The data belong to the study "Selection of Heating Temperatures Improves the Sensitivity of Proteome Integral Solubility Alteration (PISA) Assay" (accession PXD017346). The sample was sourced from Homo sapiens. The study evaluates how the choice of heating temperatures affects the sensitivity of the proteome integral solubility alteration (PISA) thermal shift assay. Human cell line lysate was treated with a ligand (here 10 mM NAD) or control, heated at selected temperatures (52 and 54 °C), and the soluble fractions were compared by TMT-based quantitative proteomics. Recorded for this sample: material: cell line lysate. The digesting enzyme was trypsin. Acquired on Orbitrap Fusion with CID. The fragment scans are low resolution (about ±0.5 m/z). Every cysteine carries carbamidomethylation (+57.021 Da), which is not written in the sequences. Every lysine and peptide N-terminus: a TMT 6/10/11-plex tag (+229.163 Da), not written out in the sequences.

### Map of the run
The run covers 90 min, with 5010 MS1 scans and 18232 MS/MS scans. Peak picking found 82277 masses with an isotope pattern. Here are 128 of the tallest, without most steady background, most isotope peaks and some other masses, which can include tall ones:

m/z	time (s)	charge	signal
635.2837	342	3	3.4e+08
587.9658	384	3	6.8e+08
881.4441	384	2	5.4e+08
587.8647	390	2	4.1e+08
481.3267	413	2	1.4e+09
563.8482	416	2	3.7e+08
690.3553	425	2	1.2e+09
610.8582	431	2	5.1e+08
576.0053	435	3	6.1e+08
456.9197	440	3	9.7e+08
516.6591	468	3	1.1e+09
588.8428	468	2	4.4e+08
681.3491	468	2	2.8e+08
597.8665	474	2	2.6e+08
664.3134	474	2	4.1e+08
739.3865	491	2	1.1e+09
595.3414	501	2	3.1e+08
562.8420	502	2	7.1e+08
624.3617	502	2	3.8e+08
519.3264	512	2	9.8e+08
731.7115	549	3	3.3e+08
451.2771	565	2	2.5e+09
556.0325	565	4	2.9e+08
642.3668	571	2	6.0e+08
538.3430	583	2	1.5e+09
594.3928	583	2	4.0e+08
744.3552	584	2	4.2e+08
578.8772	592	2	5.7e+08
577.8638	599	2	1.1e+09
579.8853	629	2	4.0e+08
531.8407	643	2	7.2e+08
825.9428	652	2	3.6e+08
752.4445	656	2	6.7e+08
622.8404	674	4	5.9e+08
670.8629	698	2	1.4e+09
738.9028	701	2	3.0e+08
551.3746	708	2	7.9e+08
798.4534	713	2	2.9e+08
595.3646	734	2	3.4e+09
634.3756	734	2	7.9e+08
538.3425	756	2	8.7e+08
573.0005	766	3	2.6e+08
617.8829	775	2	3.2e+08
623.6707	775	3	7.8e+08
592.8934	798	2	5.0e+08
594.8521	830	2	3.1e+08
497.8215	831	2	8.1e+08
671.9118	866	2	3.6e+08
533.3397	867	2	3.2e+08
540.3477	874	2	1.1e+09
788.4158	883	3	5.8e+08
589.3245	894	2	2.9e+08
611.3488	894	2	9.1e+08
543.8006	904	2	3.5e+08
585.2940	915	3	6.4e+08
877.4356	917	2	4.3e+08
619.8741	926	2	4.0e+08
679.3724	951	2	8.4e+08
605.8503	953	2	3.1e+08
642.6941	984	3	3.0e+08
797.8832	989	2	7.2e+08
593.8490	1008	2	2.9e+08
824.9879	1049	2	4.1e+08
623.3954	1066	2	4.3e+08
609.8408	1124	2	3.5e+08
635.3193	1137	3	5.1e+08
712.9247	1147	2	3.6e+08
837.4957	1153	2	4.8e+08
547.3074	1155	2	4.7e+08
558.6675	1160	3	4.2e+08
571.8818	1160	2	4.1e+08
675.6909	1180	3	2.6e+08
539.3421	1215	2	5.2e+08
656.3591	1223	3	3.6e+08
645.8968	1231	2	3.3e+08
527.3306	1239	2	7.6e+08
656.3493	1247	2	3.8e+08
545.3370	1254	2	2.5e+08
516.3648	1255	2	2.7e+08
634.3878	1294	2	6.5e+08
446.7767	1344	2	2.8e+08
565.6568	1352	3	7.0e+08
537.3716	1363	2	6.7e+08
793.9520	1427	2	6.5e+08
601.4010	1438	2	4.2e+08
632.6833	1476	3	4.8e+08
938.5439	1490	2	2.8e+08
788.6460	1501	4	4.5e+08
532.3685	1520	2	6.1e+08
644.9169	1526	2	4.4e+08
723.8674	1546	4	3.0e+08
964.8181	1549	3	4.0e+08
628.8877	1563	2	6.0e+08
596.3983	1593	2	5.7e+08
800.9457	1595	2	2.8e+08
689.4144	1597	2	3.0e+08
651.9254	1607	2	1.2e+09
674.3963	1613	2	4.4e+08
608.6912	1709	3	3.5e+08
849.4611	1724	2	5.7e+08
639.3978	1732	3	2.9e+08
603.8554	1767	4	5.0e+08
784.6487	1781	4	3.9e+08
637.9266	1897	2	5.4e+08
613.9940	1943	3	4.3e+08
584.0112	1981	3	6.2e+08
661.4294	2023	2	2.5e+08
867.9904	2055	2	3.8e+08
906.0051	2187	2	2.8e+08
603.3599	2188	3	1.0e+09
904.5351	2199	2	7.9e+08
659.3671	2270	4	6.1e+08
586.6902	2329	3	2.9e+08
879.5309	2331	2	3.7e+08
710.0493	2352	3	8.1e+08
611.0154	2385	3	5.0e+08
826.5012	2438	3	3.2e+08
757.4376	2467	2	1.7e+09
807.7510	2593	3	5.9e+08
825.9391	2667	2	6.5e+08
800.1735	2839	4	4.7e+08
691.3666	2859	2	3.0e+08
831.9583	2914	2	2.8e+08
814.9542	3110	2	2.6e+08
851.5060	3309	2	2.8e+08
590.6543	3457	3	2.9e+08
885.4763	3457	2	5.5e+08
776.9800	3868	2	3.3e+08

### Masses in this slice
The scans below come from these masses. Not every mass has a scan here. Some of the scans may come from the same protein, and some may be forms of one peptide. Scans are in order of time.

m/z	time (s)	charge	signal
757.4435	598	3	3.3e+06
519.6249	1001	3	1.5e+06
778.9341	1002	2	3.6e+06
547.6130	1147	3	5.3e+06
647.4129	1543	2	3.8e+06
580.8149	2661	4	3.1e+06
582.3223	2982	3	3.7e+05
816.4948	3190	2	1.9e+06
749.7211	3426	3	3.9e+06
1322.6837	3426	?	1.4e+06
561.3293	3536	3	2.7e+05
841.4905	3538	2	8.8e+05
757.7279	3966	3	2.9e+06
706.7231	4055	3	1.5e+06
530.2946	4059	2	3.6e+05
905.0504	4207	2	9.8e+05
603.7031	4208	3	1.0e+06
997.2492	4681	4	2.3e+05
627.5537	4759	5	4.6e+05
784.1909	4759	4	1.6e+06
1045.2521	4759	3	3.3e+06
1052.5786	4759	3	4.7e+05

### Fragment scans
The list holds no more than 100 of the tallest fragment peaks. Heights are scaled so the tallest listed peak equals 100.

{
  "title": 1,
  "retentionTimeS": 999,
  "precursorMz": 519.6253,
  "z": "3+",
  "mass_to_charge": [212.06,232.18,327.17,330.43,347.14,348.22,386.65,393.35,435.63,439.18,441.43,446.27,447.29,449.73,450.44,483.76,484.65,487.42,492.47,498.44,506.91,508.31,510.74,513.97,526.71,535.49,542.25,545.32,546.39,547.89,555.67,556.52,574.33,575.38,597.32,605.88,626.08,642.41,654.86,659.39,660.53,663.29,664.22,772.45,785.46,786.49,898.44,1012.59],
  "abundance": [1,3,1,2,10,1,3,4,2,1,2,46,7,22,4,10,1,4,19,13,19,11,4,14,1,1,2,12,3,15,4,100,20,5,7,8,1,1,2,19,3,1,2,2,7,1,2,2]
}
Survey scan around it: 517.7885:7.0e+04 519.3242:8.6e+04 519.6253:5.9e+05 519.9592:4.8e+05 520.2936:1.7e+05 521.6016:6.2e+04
Sequence: SGISPNLNVVDGR (confidence 99%)
Source protein: Spindle assembly abnormal protein 6 homolog (SASS6, Q6UVJ0)
Ion assignments: y2 232.18; y3 347.14; y7++ 386.65; b6++ 393.35; y4 446.27; y4 isotope 447.29; b7++ 449.73; y9-NH3++ or y9-H2O++ 483.76; b3 487.42; y9++ 492.47; b8++ 506.91; parent-H2O+++ 513.97; y5 545.32; b9++ 556.52; b4 574.33; b4 isotope 575.38; b10++ 605.88; y6 659.39; y6 isotope 660.53; y7 772.45; b6 785.46; b6 isotope 786.49; b7 898.44; b8 1012.59

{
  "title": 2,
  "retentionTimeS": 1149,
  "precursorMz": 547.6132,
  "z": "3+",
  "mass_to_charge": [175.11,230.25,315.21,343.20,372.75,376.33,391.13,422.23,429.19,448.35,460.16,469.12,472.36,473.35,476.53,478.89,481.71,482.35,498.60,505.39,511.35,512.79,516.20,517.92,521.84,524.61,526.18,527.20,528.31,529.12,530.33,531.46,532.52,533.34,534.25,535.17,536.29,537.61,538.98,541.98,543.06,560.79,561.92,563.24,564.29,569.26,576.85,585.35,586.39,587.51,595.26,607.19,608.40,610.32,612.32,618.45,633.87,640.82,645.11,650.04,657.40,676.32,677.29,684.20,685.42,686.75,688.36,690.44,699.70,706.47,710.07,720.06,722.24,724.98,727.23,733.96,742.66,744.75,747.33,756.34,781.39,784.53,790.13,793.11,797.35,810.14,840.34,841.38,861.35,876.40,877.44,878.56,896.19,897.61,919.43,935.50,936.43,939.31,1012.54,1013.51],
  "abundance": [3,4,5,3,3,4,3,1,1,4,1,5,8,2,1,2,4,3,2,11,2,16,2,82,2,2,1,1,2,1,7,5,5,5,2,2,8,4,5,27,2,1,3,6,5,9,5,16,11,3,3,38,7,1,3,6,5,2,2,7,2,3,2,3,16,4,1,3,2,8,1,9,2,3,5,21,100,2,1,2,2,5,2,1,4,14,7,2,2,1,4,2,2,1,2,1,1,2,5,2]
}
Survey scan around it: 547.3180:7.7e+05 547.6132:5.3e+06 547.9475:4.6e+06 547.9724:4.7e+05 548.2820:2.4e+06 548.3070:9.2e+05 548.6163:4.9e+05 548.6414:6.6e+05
Sequence: IENVVLDANCSR + a sodium ion in place of a proton (+21.982 Da) (site open) (confidence 90%)
Source protein: Polyadenylate-binding protein-interacting protein 1 (PAIP1, Q9H074)
Ion assignments: y1 175.11; y6++ 372.75; b2 472.36; b2 isotope 473.35; y8++ 478.89; b7++ 517.92; y9++ 528.31; y4 536.29; parent-H2O+++ 541.98; y10++ 585.35; y5 607.19; b4 685.42; b10++ 690.44; b11++ 733.96; b5 784.53

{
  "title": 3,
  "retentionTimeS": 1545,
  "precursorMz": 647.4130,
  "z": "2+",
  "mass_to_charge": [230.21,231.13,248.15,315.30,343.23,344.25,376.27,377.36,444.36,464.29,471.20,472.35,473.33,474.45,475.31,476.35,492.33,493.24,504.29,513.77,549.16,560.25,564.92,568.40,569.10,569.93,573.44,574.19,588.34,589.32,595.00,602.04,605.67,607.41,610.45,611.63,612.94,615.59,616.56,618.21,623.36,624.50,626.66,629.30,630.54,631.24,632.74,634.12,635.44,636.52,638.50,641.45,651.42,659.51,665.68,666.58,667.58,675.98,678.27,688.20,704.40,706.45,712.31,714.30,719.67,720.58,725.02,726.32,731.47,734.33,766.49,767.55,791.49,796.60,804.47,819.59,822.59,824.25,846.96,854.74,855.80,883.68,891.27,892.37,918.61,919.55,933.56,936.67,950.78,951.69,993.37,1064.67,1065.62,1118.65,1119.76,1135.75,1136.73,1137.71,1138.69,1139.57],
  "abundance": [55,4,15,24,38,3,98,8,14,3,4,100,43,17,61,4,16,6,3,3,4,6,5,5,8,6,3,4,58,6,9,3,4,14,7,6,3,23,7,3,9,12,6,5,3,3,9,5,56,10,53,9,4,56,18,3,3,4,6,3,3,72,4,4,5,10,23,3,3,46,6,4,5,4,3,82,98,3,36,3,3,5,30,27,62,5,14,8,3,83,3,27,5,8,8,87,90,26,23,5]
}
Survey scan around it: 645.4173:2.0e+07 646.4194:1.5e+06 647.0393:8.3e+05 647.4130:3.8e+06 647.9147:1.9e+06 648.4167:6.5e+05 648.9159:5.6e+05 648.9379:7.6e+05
Sequence: LEYALVK (confidence 99%)
Source protein: Methionine synthase (MTR, Q99707)
Ion assignments: a1 315.30; b1 343.23; y1 376.27; y1 isotope 377.36; a2 444.36; b2 472.35; b2 isotope 473.33; y2 475.31; y3 588.34; y3 isotope 589.32; a3 607.41; b3 635.44; b3 isotope 636.52; parent-H2O++ 638.50; y4 659.51; b4 706.45; b5 819.59; y5 822.59; b6 918.61; b6 isotope 919.55; y6-H2O 933.56; y6 951.69

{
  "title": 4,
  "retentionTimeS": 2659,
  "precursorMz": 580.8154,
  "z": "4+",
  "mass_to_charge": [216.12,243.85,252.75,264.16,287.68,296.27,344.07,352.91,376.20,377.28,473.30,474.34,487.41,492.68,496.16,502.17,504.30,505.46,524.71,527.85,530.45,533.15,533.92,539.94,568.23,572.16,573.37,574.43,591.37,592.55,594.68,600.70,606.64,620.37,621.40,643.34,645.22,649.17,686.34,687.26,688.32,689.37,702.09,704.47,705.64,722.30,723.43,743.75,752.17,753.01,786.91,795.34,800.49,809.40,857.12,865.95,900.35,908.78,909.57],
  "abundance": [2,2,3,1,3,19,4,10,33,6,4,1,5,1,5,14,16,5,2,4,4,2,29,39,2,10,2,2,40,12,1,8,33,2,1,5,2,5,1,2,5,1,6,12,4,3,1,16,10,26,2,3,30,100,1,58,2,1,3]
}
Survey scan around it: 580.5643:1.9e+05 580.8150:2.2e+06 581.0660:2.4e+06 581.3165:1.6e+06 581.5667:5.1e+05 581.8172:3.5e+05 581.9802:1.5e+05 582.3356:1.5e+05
Sequence: VYDDAHNMLNTLISQK (confidence 99%)
Source protein: Methionine synthase (MTR, Q99707)
Ion assignments: y2++ 252.75; y3++ 296.27; y4++ 352.91; y1 376.20; y1 isotope 377.28; y2 504.30; y2 isotope 505.46; y12+++ 533.92; y13+++ 572.16; y3 591.37; y3 isotope 592.55; b10++ 702.09; y4 704.47; y4 isotope 705.64; b4 722.30; b4 isotope 723.43; b11-H2O++ or b11-NH3++ 743.75; b11++ 752.17

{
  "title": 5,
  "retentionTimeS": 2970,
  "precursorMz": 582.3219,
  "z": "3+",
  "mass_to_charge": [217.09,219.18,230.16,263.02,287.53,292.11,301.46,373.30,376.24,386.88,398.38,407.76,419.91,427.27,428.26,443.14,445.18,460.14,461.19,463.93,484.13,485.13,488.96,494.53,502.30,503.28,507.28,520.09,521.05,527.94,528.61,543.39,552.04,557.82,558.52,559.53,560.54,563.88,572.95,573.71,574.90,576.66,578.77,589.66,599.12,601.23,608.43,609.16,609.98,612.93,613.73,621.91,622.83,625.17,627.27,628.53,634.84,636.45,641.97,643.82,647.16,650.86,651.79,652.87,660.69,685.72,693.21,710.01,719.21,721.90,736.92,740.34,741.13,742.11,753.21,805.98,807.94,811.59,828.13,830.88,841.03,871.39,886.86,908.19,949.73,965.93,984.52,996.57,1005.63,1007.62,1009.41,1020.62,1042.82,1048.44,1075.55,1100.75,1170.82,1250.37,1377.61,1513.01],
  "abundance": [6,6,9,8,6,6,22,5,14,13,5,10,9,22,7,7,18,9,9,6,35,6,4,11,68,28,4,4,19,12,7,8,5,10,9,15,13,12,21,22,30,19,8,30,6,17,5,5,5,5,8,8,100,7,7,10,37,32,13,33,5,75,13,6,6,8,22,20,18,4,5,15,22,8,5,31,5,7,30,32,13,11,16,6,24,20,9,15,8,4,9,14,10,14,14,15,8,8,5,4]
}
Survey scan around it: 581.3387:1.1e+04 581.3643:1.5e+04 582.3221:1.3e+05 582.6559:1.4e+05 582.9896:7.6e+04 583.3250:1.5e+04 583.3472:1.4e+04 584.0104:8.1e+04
Sequence: YFSLPFCVGS[-18.0106]K (confidence 90%)
Source protein: Transmembrane 9 superfamily member 3 (TM9SF3, Q9HD45)
Ion assignments: y4++ 301.46; y1 376.24; y2-H2O 427.27; y2 445.18; y3 502.30; b7-H2O++ 563.88; b7++ 572.95; parent-H2O+++ 576.66; y4 601.23; b3 627.27; b9-H2O++ 641.97; b9++ 650.86; b10++ 685.72; b4 740.34; b6 984.52; y7 1005.63

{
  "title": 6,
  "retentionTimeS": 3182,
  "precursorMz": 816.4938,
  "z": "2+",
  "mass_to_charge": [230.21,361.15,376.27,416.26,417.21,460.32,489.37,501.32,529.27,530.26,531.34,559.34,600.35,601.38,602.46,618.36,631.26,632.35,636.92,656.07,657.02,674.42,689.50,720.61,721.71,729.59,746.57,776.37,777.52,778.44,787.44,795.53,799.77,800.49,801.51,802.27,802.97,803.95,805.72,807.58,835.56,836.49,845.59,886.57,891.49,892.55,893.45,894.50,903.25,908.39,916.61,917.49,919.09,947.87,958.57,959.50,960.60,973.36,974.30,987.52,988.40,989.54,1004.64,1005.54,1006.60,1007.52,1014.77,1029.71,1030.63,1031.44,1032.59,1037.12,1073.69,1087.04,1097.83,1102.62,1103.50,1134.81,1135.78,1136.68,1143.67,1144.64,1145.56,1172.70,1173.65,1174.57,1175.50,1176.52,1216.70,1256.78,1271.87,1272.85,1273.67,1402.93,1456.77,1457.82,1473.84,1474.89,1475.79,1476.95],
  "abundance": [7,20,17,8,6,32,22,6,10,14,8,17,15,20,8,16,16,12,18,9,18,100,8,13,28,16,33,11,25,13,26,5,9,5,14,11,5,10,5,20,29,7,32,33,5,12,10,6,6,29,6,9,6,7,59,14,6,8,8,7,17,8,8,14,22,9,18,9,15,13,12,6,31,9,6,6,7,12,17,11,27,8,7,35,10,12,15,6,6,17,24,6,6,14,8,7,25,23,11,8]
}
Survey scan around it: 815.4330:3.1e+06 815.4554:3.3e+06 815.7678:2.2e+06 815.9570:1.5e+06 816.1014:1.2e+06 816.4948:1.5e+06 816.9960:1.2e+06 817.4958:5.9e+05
Sequence: MVVDIVQELK (confidence 99%)
Source protein: Pyridoxal kinase (PDXK, O00764)
Ion assignments: b1 361.15; y1 376.27; b2 460.32; y2 489.37; b3 559.34; y3-NH3 601.38; y3-NH3 isotope 602.46; y3 618.36; b4 674.42; y4 746.57; b5 787.44; parent-H2O++ 807.58; y5 845.59; b6 886.57; y6 958.57; y6 isotope 959.50; b7 1014.77; y7 1073.69; b8 1143.67; b8 isotope 1144.64; y8 1172.70; y8 isotope 1173.65; b9 1256.78; y9 1271.87; y9 isotope 1272.85

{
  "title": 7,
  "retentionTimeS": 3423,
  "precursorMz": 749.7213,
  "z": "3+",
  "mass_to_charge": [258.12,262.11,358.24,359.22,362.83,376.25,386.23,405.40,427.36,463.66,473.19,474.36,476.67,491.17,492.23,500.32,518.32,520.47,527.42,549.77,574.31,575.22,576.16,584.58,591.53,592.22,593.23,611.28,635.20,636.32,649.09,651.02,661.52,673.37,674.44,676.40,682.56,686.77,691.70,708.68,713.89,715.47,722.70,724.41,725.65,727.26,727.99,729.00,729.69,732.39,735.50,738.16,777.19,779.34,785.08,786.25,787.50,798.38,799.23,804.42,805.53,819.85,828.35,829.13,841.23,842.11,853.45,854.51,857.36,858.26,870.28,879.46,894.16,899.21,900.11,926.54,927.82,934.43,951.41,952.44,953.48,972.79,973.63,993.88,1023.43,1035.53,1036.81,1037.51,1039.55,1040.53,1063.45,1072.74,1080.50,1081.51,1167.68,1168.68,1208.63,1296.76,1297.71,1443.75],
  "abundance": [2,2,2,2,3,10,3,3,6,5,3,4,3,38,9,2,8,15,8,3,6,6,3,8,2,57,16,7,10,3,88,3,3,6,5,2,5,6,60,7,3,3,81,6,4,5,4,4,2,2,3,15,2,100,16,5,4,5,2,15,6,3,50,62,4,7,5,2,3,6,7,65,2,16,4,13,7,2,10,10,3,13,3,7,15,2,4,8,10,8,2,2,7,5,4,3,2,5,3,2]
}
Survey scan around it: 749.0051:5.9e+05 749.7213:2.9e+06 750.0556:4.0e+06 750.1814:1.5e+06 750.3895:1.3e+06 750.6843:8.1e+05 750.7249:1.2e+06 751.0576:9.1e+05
Sequence: EYLYQLQEFLVTDNSR (confidence 99%)
Source protein: Serine/threonine-protein phosphatase 4 regulatory subunit 1 (PPP4R1, Q8TF05)
Ion assignments: y2 262.11; y3 376.25; y4-H2O 473.19; y4 491.17; y4 isotope 492.23; b6++ 520.47; b7++ 584.58; y5 592.22; y5 isotope 593.23; b3 635.20; b3 isotope 636.32; b8++ 649.09; y11++ 661.52; b9++ 722.70; b10++ 779.34; b4 798.38; b4 isotope 799.23; y7 804.42; y7 isotope 805.53; b11++ 828.35; b12++ 879.46; b5 926.54; y8 951.41; b15++ 1037.51; b6 1039.55; b6 isotope 1040.53; y9 1080.50; y9 isotope 1081.51; b7 1167.68; b7 isotope 1168.68; y10 1208.63; b8 1296.76; b8 isotope 1297.71; b9 1443.75

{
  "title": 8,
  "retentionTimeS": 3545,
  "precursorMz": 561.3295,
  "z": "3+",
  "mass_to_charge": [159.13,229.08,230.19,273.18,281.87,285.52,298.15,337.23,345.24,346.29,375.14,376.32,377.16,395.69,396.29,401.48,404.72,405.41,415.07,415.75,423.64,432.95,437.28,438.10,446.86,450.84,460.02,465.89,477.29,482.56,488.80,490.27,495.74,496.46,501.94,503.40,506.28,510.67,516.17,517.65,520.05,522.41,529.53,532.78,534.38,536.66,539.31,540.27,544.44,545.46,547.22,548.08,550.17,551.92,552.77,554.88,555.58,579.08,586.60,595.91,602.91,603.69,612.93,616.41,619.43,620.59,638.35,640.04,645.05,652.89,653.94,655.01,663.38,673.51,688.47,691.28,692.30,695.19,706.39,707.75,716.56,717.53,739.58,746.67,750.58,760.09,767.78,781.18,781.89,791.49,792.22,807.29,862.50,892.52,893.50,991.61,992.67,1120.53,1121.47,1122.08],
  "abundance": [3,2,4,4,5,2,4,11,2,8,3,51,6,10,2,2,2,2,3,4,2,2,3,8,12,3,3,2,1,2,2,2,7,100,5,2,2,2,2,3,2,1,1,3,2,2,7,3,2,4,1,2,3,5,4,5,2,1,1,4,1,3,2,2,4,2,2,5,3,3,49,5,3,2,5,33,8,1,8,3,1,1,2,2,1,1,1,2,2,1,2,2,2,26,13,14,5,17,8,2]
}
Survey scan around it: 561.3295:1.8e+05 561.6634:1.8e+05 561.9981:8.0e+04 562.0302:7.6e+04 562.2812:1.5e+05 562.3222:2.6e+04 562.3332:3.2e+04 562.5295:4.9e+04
Sequence: LYLSWVEWK (confidence 99%)
Source protein: Perilipin-2 (PLIN2, Q99541)
Ion assignments: imm(W) 159.13; y3++ 346.29; y1 376.32; y1 isotope 377.16; y4++ 395.69; b5++ 446.86; y5++ 488.80; b6++ 496.46; b3 619.43; b3 isotope 620.59; b8++ 653.94; y3 691.28; y3 isotope 692.30; b4 706.39; b5 892.52; b5 isotope 893.50; b6 991.61; b6 isotope 992.67; b7 1120.53; b7 isotope 1121.47

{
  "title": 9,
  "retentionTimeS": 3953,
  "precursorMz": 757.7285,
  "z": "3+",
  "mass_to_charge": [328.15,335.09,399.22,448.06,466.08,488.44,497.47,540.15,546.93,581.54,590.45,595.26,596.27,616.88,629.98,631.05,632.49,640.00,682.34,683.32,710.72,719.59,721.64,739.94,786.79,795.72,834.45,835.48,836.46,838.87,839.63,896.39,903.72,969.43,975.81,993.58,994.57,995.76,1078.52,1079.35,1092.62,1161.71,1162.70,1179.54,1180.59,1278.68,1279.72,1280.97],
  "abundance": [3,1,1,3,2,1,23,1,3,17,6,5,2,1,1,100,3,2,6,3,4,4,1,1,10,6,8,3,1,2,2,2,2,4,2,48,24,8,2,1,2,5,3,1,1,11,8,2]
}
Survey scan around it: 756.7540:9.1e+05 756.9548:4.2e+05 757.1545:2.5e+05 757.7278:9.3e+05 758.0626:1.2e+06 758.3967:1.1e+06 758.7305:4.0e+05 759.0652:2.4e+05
Sequence: VDQFDPFTVPTISFICR (confidence 99%)
Source protein: DNA primase small subunit (PRIM1, P49642)
Ion assignments: y3 448.06; y8++ 497.47; y9++ 546.93; b8-H2O++ 581.54; b8++ 590.45; y4 595.26; y4 isotope 596.27; b9-H2O++ 631.05; b9++ 640.00; y5 682.34; y5 isotope 683.32; b12-H2O++ 786.79; b5 834.45; b5 isotope 835.48; b13++ 838.87; y8 993.58; y8 isotope 994.57; y9 1092.62; b8 1179.54; b8 isotope 1180.59; b9 1278.68; b9 isotope 1279.72

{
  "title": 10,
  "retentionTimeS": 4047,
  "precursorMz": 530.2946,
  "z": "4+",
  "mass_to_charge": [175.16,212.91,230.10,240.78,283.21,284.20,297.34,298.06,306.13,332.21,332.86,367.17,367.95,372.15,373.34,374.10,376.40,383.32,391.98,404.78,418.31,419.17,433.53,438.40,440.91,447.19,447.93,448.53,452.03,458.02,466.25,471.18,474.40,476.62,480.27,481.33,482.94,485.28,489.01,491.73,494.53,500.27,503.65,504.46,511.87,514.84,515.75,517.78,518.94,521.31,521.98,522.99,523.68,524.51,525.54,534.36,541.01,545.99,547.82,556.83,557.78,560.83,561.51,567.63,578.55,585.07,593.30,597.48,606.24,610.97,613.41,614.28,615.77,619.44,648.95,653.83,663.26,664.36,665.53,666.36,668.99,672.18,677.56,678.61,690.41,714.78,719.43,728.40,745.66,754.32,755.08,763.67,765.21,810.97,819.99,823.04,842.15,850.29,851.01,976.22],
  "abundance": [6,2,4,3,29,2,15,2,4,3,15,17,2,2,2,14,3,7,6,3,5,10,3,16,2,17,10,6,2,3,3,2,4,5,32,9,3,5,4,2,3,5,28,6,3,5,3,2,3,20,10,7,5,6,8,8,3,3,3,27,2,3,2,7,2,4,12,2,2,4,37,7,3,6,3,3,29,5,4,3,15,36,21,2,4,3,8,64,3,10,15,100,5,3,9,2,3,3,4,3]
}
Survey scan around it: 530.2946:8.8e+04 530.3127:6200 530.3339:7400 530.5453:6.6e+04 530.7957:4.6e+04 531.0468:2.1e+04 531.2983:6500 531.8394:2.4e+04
Sequence: none found

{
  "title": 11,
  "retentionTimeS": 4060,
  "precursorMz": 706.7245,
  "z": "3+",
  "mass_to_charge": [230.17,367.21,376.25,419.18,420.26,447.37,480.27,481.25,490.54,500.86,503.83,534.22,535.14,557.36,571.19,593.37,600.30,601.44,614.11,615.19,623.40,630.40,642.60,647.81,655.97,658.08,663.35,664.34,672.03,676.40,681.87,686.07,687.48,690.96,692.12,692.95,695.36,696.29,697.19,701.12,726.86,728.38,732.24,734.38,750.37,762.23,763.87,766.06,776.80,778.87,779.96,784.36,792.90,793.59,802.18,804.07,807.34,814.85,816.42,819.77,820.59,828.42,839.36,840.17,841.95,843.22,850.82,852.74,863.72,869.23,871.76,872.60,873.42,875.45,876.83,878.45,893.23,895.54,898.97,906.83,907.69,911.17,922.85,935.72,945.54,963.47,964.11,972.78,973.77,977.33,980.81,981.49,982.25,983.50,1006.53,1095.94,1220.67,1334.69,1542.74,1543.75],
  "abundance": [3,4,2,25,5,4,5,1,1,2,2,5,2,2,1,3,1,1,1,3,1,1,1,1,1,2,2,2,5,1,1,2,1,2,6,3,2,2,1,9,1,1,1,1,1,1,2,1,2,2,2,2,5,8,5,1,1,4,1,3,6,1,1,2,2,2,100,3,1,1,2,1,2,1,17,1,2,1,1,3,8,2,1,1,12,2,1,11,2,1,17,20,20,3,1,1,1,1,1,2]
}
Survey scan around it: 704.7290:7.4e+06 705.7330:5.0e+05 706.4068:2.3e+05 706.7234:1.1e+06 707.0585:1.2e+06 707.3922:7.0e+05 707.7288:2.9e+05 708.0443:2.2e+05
Sequence: none found

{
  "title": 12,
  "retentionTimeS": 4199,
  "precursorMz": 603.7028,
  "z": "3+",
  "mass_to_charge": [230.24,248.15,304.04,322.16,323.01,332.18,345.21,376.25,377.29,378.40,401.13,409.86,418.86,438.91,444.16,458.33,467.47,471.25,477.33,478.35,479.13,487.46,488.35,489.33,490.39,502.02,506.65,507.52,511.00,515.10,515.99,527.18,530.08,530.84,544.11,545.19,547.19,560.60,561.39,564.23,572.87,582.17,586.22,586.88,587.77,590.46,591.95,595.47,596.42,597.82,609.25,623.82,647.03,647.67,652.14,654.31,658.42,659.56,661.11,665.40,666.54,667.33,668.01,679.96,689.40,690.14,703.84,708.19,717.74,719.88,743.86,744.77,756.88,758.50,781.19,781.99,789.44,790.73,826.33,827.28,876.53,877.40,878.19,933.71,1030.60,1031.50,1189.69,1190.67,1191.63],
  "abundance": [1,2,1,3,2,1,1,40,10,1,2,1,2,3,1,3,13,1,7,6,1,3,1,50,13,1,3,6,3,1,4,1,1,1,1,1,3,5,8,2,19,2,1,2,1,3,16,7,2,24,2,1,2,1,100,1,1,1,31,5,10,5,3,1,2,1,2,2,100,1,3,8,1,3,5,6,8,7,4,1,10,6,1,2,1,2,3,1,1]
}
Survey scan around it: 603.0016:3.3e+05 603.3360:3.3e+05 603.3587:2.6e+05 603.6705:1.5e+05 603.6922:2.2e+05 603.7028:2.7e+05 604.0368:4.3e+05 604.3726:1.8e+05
Sequence: EFLGLSPFSLIK (confidence 99%)
Source protein: HAUS augmin-like complex subunit 6 (HAUS6, Q7Z4H7)
Ion assignments: y1 376.25; y1 isotope 377.29; b6++ 438.91; y6-H2O++ 458.33; y6++ 467.47; b7++ 487.46; y2 489.33; y2 isotope 490.39; y7++ 511.00; parent-H2O+++ 597.82; b10-H2O++ or y10++ 652.14; b10++ 661.11; b11++ 717.74; b5 789.44; b6 876.53; b6 isotope 877.40; b9-H2O 1189.69

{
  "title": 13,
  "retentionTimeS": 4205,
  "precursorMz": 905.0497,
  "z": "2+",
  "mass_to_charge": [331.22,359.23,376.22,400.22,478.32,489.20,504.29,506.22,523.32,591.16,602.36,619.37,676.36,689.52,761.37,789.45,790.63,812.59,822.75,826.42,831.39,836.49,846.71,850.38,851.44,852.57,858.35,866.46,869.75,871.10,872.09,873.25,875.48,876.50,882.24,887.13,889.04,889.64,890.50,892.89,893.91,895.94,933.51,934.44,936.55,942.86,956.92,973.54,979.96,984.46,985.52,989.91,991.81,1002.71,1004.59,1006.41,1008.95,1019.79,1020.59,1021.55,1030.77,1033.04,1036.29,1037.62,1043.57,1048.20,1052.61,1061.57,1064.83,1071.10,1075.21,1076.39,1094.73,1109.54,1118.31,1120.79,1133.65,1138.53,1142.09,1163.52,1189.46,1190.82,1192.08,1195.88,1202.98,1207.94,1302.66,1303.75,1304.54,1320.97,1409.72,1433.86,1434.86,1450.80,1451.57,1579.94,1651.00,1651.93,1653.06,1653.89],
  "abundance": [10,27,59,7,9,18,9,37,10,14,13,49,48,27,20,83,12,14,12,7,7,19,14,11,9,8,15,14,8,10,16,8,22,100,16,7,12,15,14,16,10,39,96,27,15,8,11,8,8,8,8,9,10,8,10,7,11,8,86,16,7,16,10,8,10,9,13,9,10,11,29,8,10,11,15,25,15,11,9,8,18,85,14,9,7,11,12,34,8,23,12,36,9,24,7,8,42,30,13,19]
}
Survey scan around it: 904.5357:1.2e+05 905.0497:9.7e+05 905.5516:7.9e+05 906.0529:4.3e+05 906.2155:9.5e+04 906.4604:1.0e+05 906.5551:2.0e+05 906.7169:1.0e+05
Same neutral mass as scan 12, in a different charge state and at about the same time. The peaks in common include scan 12's b5, b6 and y1.
Sequence: EFLGLSPFSLIK (confidence 99%)
Source protein: HAUS augmin-like complex subunit 6 (HAUS6, Q7Z4H7)
Ion assignments: a1 331.22; b1 359.23; y1 376.22; a2 478.32; y2 or b2-NH3 489.20; b2 506.22; y3 602.36; b3 619.37; b4 676.36; y4 689.52; a5 761.37; b5 789.45; b5 isotope 790.63; y5 836.49; b6 876.50; parent-H2O++ 895.94; y6 933.51; y6 isotope 934.44; b7 973.54; y7-H2O 1002.71; y7 1020.59; y7 isotope 1021.55; y8 1133.65; y9 1190.82; b10-H2O 1302.66; y10 1303.75; b11 1433.86; b11 isotope 1434.86; y11 1450.80

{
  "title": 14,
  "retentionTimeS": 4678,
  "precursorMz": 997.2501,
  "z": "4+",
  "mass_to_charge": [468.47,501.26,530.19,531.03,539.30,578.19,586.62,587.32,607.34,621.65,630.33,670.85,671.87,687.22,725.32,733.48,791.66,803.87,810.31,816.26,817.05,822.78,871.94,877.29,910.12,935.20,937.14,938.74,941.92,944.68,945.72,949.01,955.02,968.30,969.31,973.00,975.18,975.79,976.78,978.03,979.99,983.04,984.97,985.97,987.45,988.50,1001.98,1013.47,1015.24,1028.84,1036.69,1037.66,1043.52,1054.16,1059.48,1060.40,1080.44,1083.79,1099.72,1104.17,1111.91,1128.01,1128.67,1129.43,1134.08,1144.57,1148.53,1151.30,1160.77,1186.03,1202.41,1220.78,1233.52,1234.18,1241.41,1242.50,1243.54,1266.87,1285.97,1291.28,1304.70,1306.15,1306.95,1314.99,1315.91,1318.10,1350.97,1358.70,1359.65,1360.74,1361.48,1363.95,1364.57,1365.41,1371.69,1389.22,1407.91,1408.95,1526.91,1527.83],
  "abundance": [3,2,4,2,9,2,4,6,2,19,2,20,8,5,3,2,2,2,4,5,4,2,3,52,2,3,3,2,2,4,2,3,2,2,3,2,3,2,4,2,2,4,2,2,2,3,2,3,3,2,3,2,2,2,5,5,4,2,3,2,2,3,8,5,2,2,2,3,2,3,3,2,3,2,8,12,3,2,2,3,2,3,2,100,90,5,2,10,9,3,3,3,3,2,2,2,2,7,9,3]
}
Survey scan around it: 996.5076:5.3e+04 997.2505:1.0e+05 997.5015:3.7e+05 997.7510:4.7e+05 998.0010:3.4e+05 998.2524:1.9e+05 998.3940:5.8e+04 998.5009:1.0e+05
Sequence: VDGWEQDLSVPEFPEGLEWLNTEEPISVYK with a sodium ion in place of a proton (+21.982 Da) (unlocalised) (confidence 40%)
Source protein: NHL repeat-containing protein 2 (NHLRC2, Q8NBF2), if the peptide is right
Ion assignments: y2 539.30; b4 687.22; y4 725.32; b5 816.26; y15++ 1015.24; b7 1059.48; y17++ 1128.01; b9-NH3 1242.50; b9-NH3 isotope 1243.54; y20++ 1314.99; b10 1358.70; b10 isotope 1359.65

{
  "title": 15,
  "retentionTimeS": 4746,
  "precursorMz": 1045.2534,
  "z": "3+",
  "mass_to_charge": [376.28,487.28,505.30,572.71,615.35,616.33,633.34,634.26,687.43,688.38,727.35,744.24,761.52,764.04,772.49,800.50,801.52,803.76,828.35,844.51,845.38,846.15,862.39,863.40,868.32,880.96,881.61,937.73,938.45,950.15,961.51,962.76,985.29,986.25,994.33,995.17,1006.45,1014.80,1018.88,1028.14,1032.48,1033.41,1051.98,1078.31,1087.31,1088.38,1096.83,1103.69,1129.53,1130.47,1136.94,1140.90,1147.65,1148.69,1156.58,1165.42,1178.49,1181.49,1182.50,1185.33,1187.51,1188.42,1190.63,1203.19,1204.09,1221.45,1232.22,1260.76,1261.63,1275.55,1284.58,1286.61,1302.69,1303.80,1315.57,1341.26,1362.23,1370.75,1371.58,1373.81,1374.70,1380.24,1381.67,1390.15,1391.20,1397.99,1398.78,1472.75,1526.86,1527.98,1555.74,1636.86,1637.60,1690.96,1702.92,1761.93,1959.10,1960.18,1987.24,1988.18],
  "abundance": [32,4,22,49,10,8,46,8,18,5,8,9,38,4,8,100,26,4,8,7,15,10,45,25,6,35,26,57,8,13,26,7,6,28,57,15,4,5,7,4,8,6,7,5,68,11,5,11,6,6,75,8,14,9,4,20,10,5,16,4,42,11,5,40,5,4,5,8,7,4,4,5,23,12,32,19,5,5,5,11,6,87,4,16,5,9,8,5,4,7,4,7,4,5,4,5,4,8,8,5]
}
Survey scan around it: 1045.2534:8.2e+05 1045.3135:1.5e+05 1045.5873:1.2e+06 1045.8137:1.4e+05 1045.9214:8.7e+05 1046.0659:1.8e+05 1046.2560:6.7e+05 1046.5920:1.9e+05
Sequence: SLSGLLPAQTSLEYALLDAVTQQEK (confidence 99%)
Source protein: NHL repeat-containing protein 2 (NHLRC2, Q8NBF2)
Ion assignments: y1 376.28; y2-H2O 487.28; y2 505.30; y3-H2O 615.35; y3 633.34; y3 isotope 634.26; b5 687.43; b5 isotope 688.38; y4 761.52; b13++ 764.04; a6 772.49; b6 800.50; b6 isotope 801.52; y5-H2O 844.51; b14++ or y5-NH3 845.38; y5 862.39; y5 isotope 863.40; b15++ 880.96; b16++ 937.73; y6 961.51; b17++ 994.33; y7 1032.48; y7 isotope 1033.41; b19++ 1087.31; y8-H2O 1129.53; b20++ 1136.94; y8 1147.65; y8 isotope 1148.69; b21++ 1187.51; y9 1260.76; y9 isotope 1261.63; b11 1284.58; b23++ 1315.57; b24-H2O++ 1370.75; y10 1373.81; y10 isotope 1374.70; b13 1526.86; b17 1987.24; b17 isotope 1988.18

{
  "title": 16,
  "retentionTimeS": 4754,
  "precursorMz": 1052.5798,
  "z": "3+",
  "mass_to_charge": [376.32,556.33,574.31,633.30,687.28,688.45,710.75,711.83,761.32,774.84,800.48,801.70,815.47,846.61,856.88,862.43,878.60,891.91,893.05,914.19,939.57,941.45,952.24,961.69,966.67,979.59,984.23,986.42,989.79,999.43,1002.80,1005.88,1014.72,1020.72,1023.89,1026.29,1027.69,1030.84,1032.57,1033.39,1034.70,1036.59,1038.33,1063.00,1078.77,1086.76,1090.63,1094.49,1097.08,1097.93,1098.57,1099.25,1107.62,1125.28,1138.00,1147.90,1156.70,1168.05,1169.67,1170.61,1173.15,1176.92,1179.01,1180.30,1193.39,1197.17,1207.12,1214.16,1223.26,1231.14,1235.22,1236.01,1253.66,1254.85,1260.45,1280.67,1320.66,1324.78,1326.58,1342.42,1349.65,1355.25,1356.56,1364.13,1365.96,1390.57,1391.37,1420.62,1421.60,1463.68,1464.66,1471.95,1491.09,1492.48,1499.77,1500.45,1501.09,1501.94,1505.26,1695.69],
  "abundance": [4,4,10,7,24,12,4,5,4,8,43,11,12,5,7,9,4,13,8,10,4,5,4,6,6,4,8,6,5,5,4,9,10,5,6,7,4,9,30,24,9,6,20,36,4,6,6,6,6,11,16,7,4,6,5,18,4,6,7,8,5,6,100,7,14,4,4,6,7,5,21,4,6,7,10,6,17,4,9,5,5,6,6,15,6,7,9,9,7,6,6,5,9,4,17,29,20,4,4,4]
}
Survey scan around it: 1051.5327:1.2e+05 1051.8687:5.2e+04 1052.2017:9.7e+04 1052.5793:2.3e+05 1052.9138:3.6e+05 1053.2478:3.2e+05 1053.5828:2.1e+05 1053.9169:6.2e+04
Against scan 15, the neutral mass is about 21.98 Da heavier. Recurring here: that scan's b6, y1, y3, y4, y5, y6, y7 and y9. Moved by the same mass, divided by the ion's charge: that scan's b13++ to 774.84, b15++ to 891.91, b19++ to 1098.57, b20++ to 1147.90, b23++ to 1326.58.
Sequence: SLSGLLPAQTSLEYALLDAVTQQEK, carrying a sodium ion in place of a proton (+21.982 Da) at an undetermined site (confidence 90%)
Source protein: NHL repeat-containing protein 2 (NHLRC2, Q8NBF2)
Ion assignments: y1 376.32; b4-H2O 556.33; b4 574.31; y3 633.30; b5 or y10++ 687.28; y4 761.32; b13++ 774.84; b6 800.48; y5 862.43; b15++ 891.91; y6 961.69; y16++ 1030.84; y7 1032.57; y7 isotope 1033.39; b18++ 1063.00; y17++ 1094.49; b19++ 1098.57; b20++ 1147.90; y19++ 1179.01; y20++ 1235.22; y9 1260.45; y22++ 1320.66; b23++ 1326.58; y23++ 1364.13; y24++ 1420.62

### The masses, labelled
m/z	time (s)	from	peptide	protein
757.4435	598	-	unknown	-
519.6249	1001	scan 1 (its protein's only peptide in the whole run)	SGISPNLNVVDGR	SASS6 (rests on one peptide)
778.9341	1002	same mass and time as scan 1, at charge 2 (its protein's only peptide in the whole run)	SGISPNLNVVDGR	SASS6 (rests on one peptide)
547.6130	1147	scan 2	IENVVLDANCSR, carrying a sodium ion in place of a proton (+21.982 Da) at an undetermined site	PAIP1
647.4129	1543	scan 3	LEYALVK	MTR
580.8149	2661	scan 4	VYDDAHNMLNTLISQK	MTR
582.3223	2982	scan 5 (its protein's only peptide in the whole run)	YFSLPFCVGS[-18.0106]K	TM9SF3 (rests on one peptide)
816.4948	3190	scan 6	MVVDIVQELK	PDXK
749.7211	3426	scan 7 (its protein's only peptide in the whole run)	EYLYQLQEFLVTDNSR	PPP4R1 (rests on one peptide)
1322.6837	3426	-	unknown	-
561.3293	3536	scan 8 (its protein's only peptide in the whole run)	LYLSWVEWK	PLIN2 (rests on one peptide)
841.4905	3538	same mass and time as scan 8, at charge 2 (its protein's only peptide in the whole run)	LYLSWVEWK	PLIN2 (rests on one peptide)
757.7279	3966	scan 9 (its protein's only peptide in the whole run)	VDQFDPFTVPTISFICR	PRIM1 (rests on one peptide)
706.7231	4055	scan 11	unknown	-
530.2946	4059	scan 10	unknown	-
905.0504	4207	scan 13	EFLGLSPFSLIK	HAUS6
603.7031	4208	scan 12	EFLGLSPFSLIK	HAUS6
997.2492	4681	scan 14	VDGWEQDLSVPEFPEGLEWLNTEEPISVYK and a sodium ion in place of a proton (+21.982 Da), position not fixed by the fragments (only a guess)	NHLRC2, if the peptide is right
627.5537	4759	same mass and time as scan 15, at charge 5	SLSGLLPAQTSLEYALLDAVTQQEK	NHLRC2
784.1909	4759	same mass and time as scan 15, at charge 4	SLSGLLPAQTSLEYALLDAVTQQEK	NHLRC2
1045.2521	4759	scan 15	SLSGLLPAQTSLEYALLDAVTQQEK	NHLRC2
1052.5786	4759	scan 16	SLSGLLPAQTSLEYALLDAVTQQEK with a sodium ion in place of a proton (+21.982 Da) (unlocalised)	NHLRC2

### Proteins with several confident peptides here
- Scans 3 and 4: 2 peptides of Methionine synthase (MTR, Q99707). These scans cover residues 675-681 and 1009-1024 of its 1265 residues.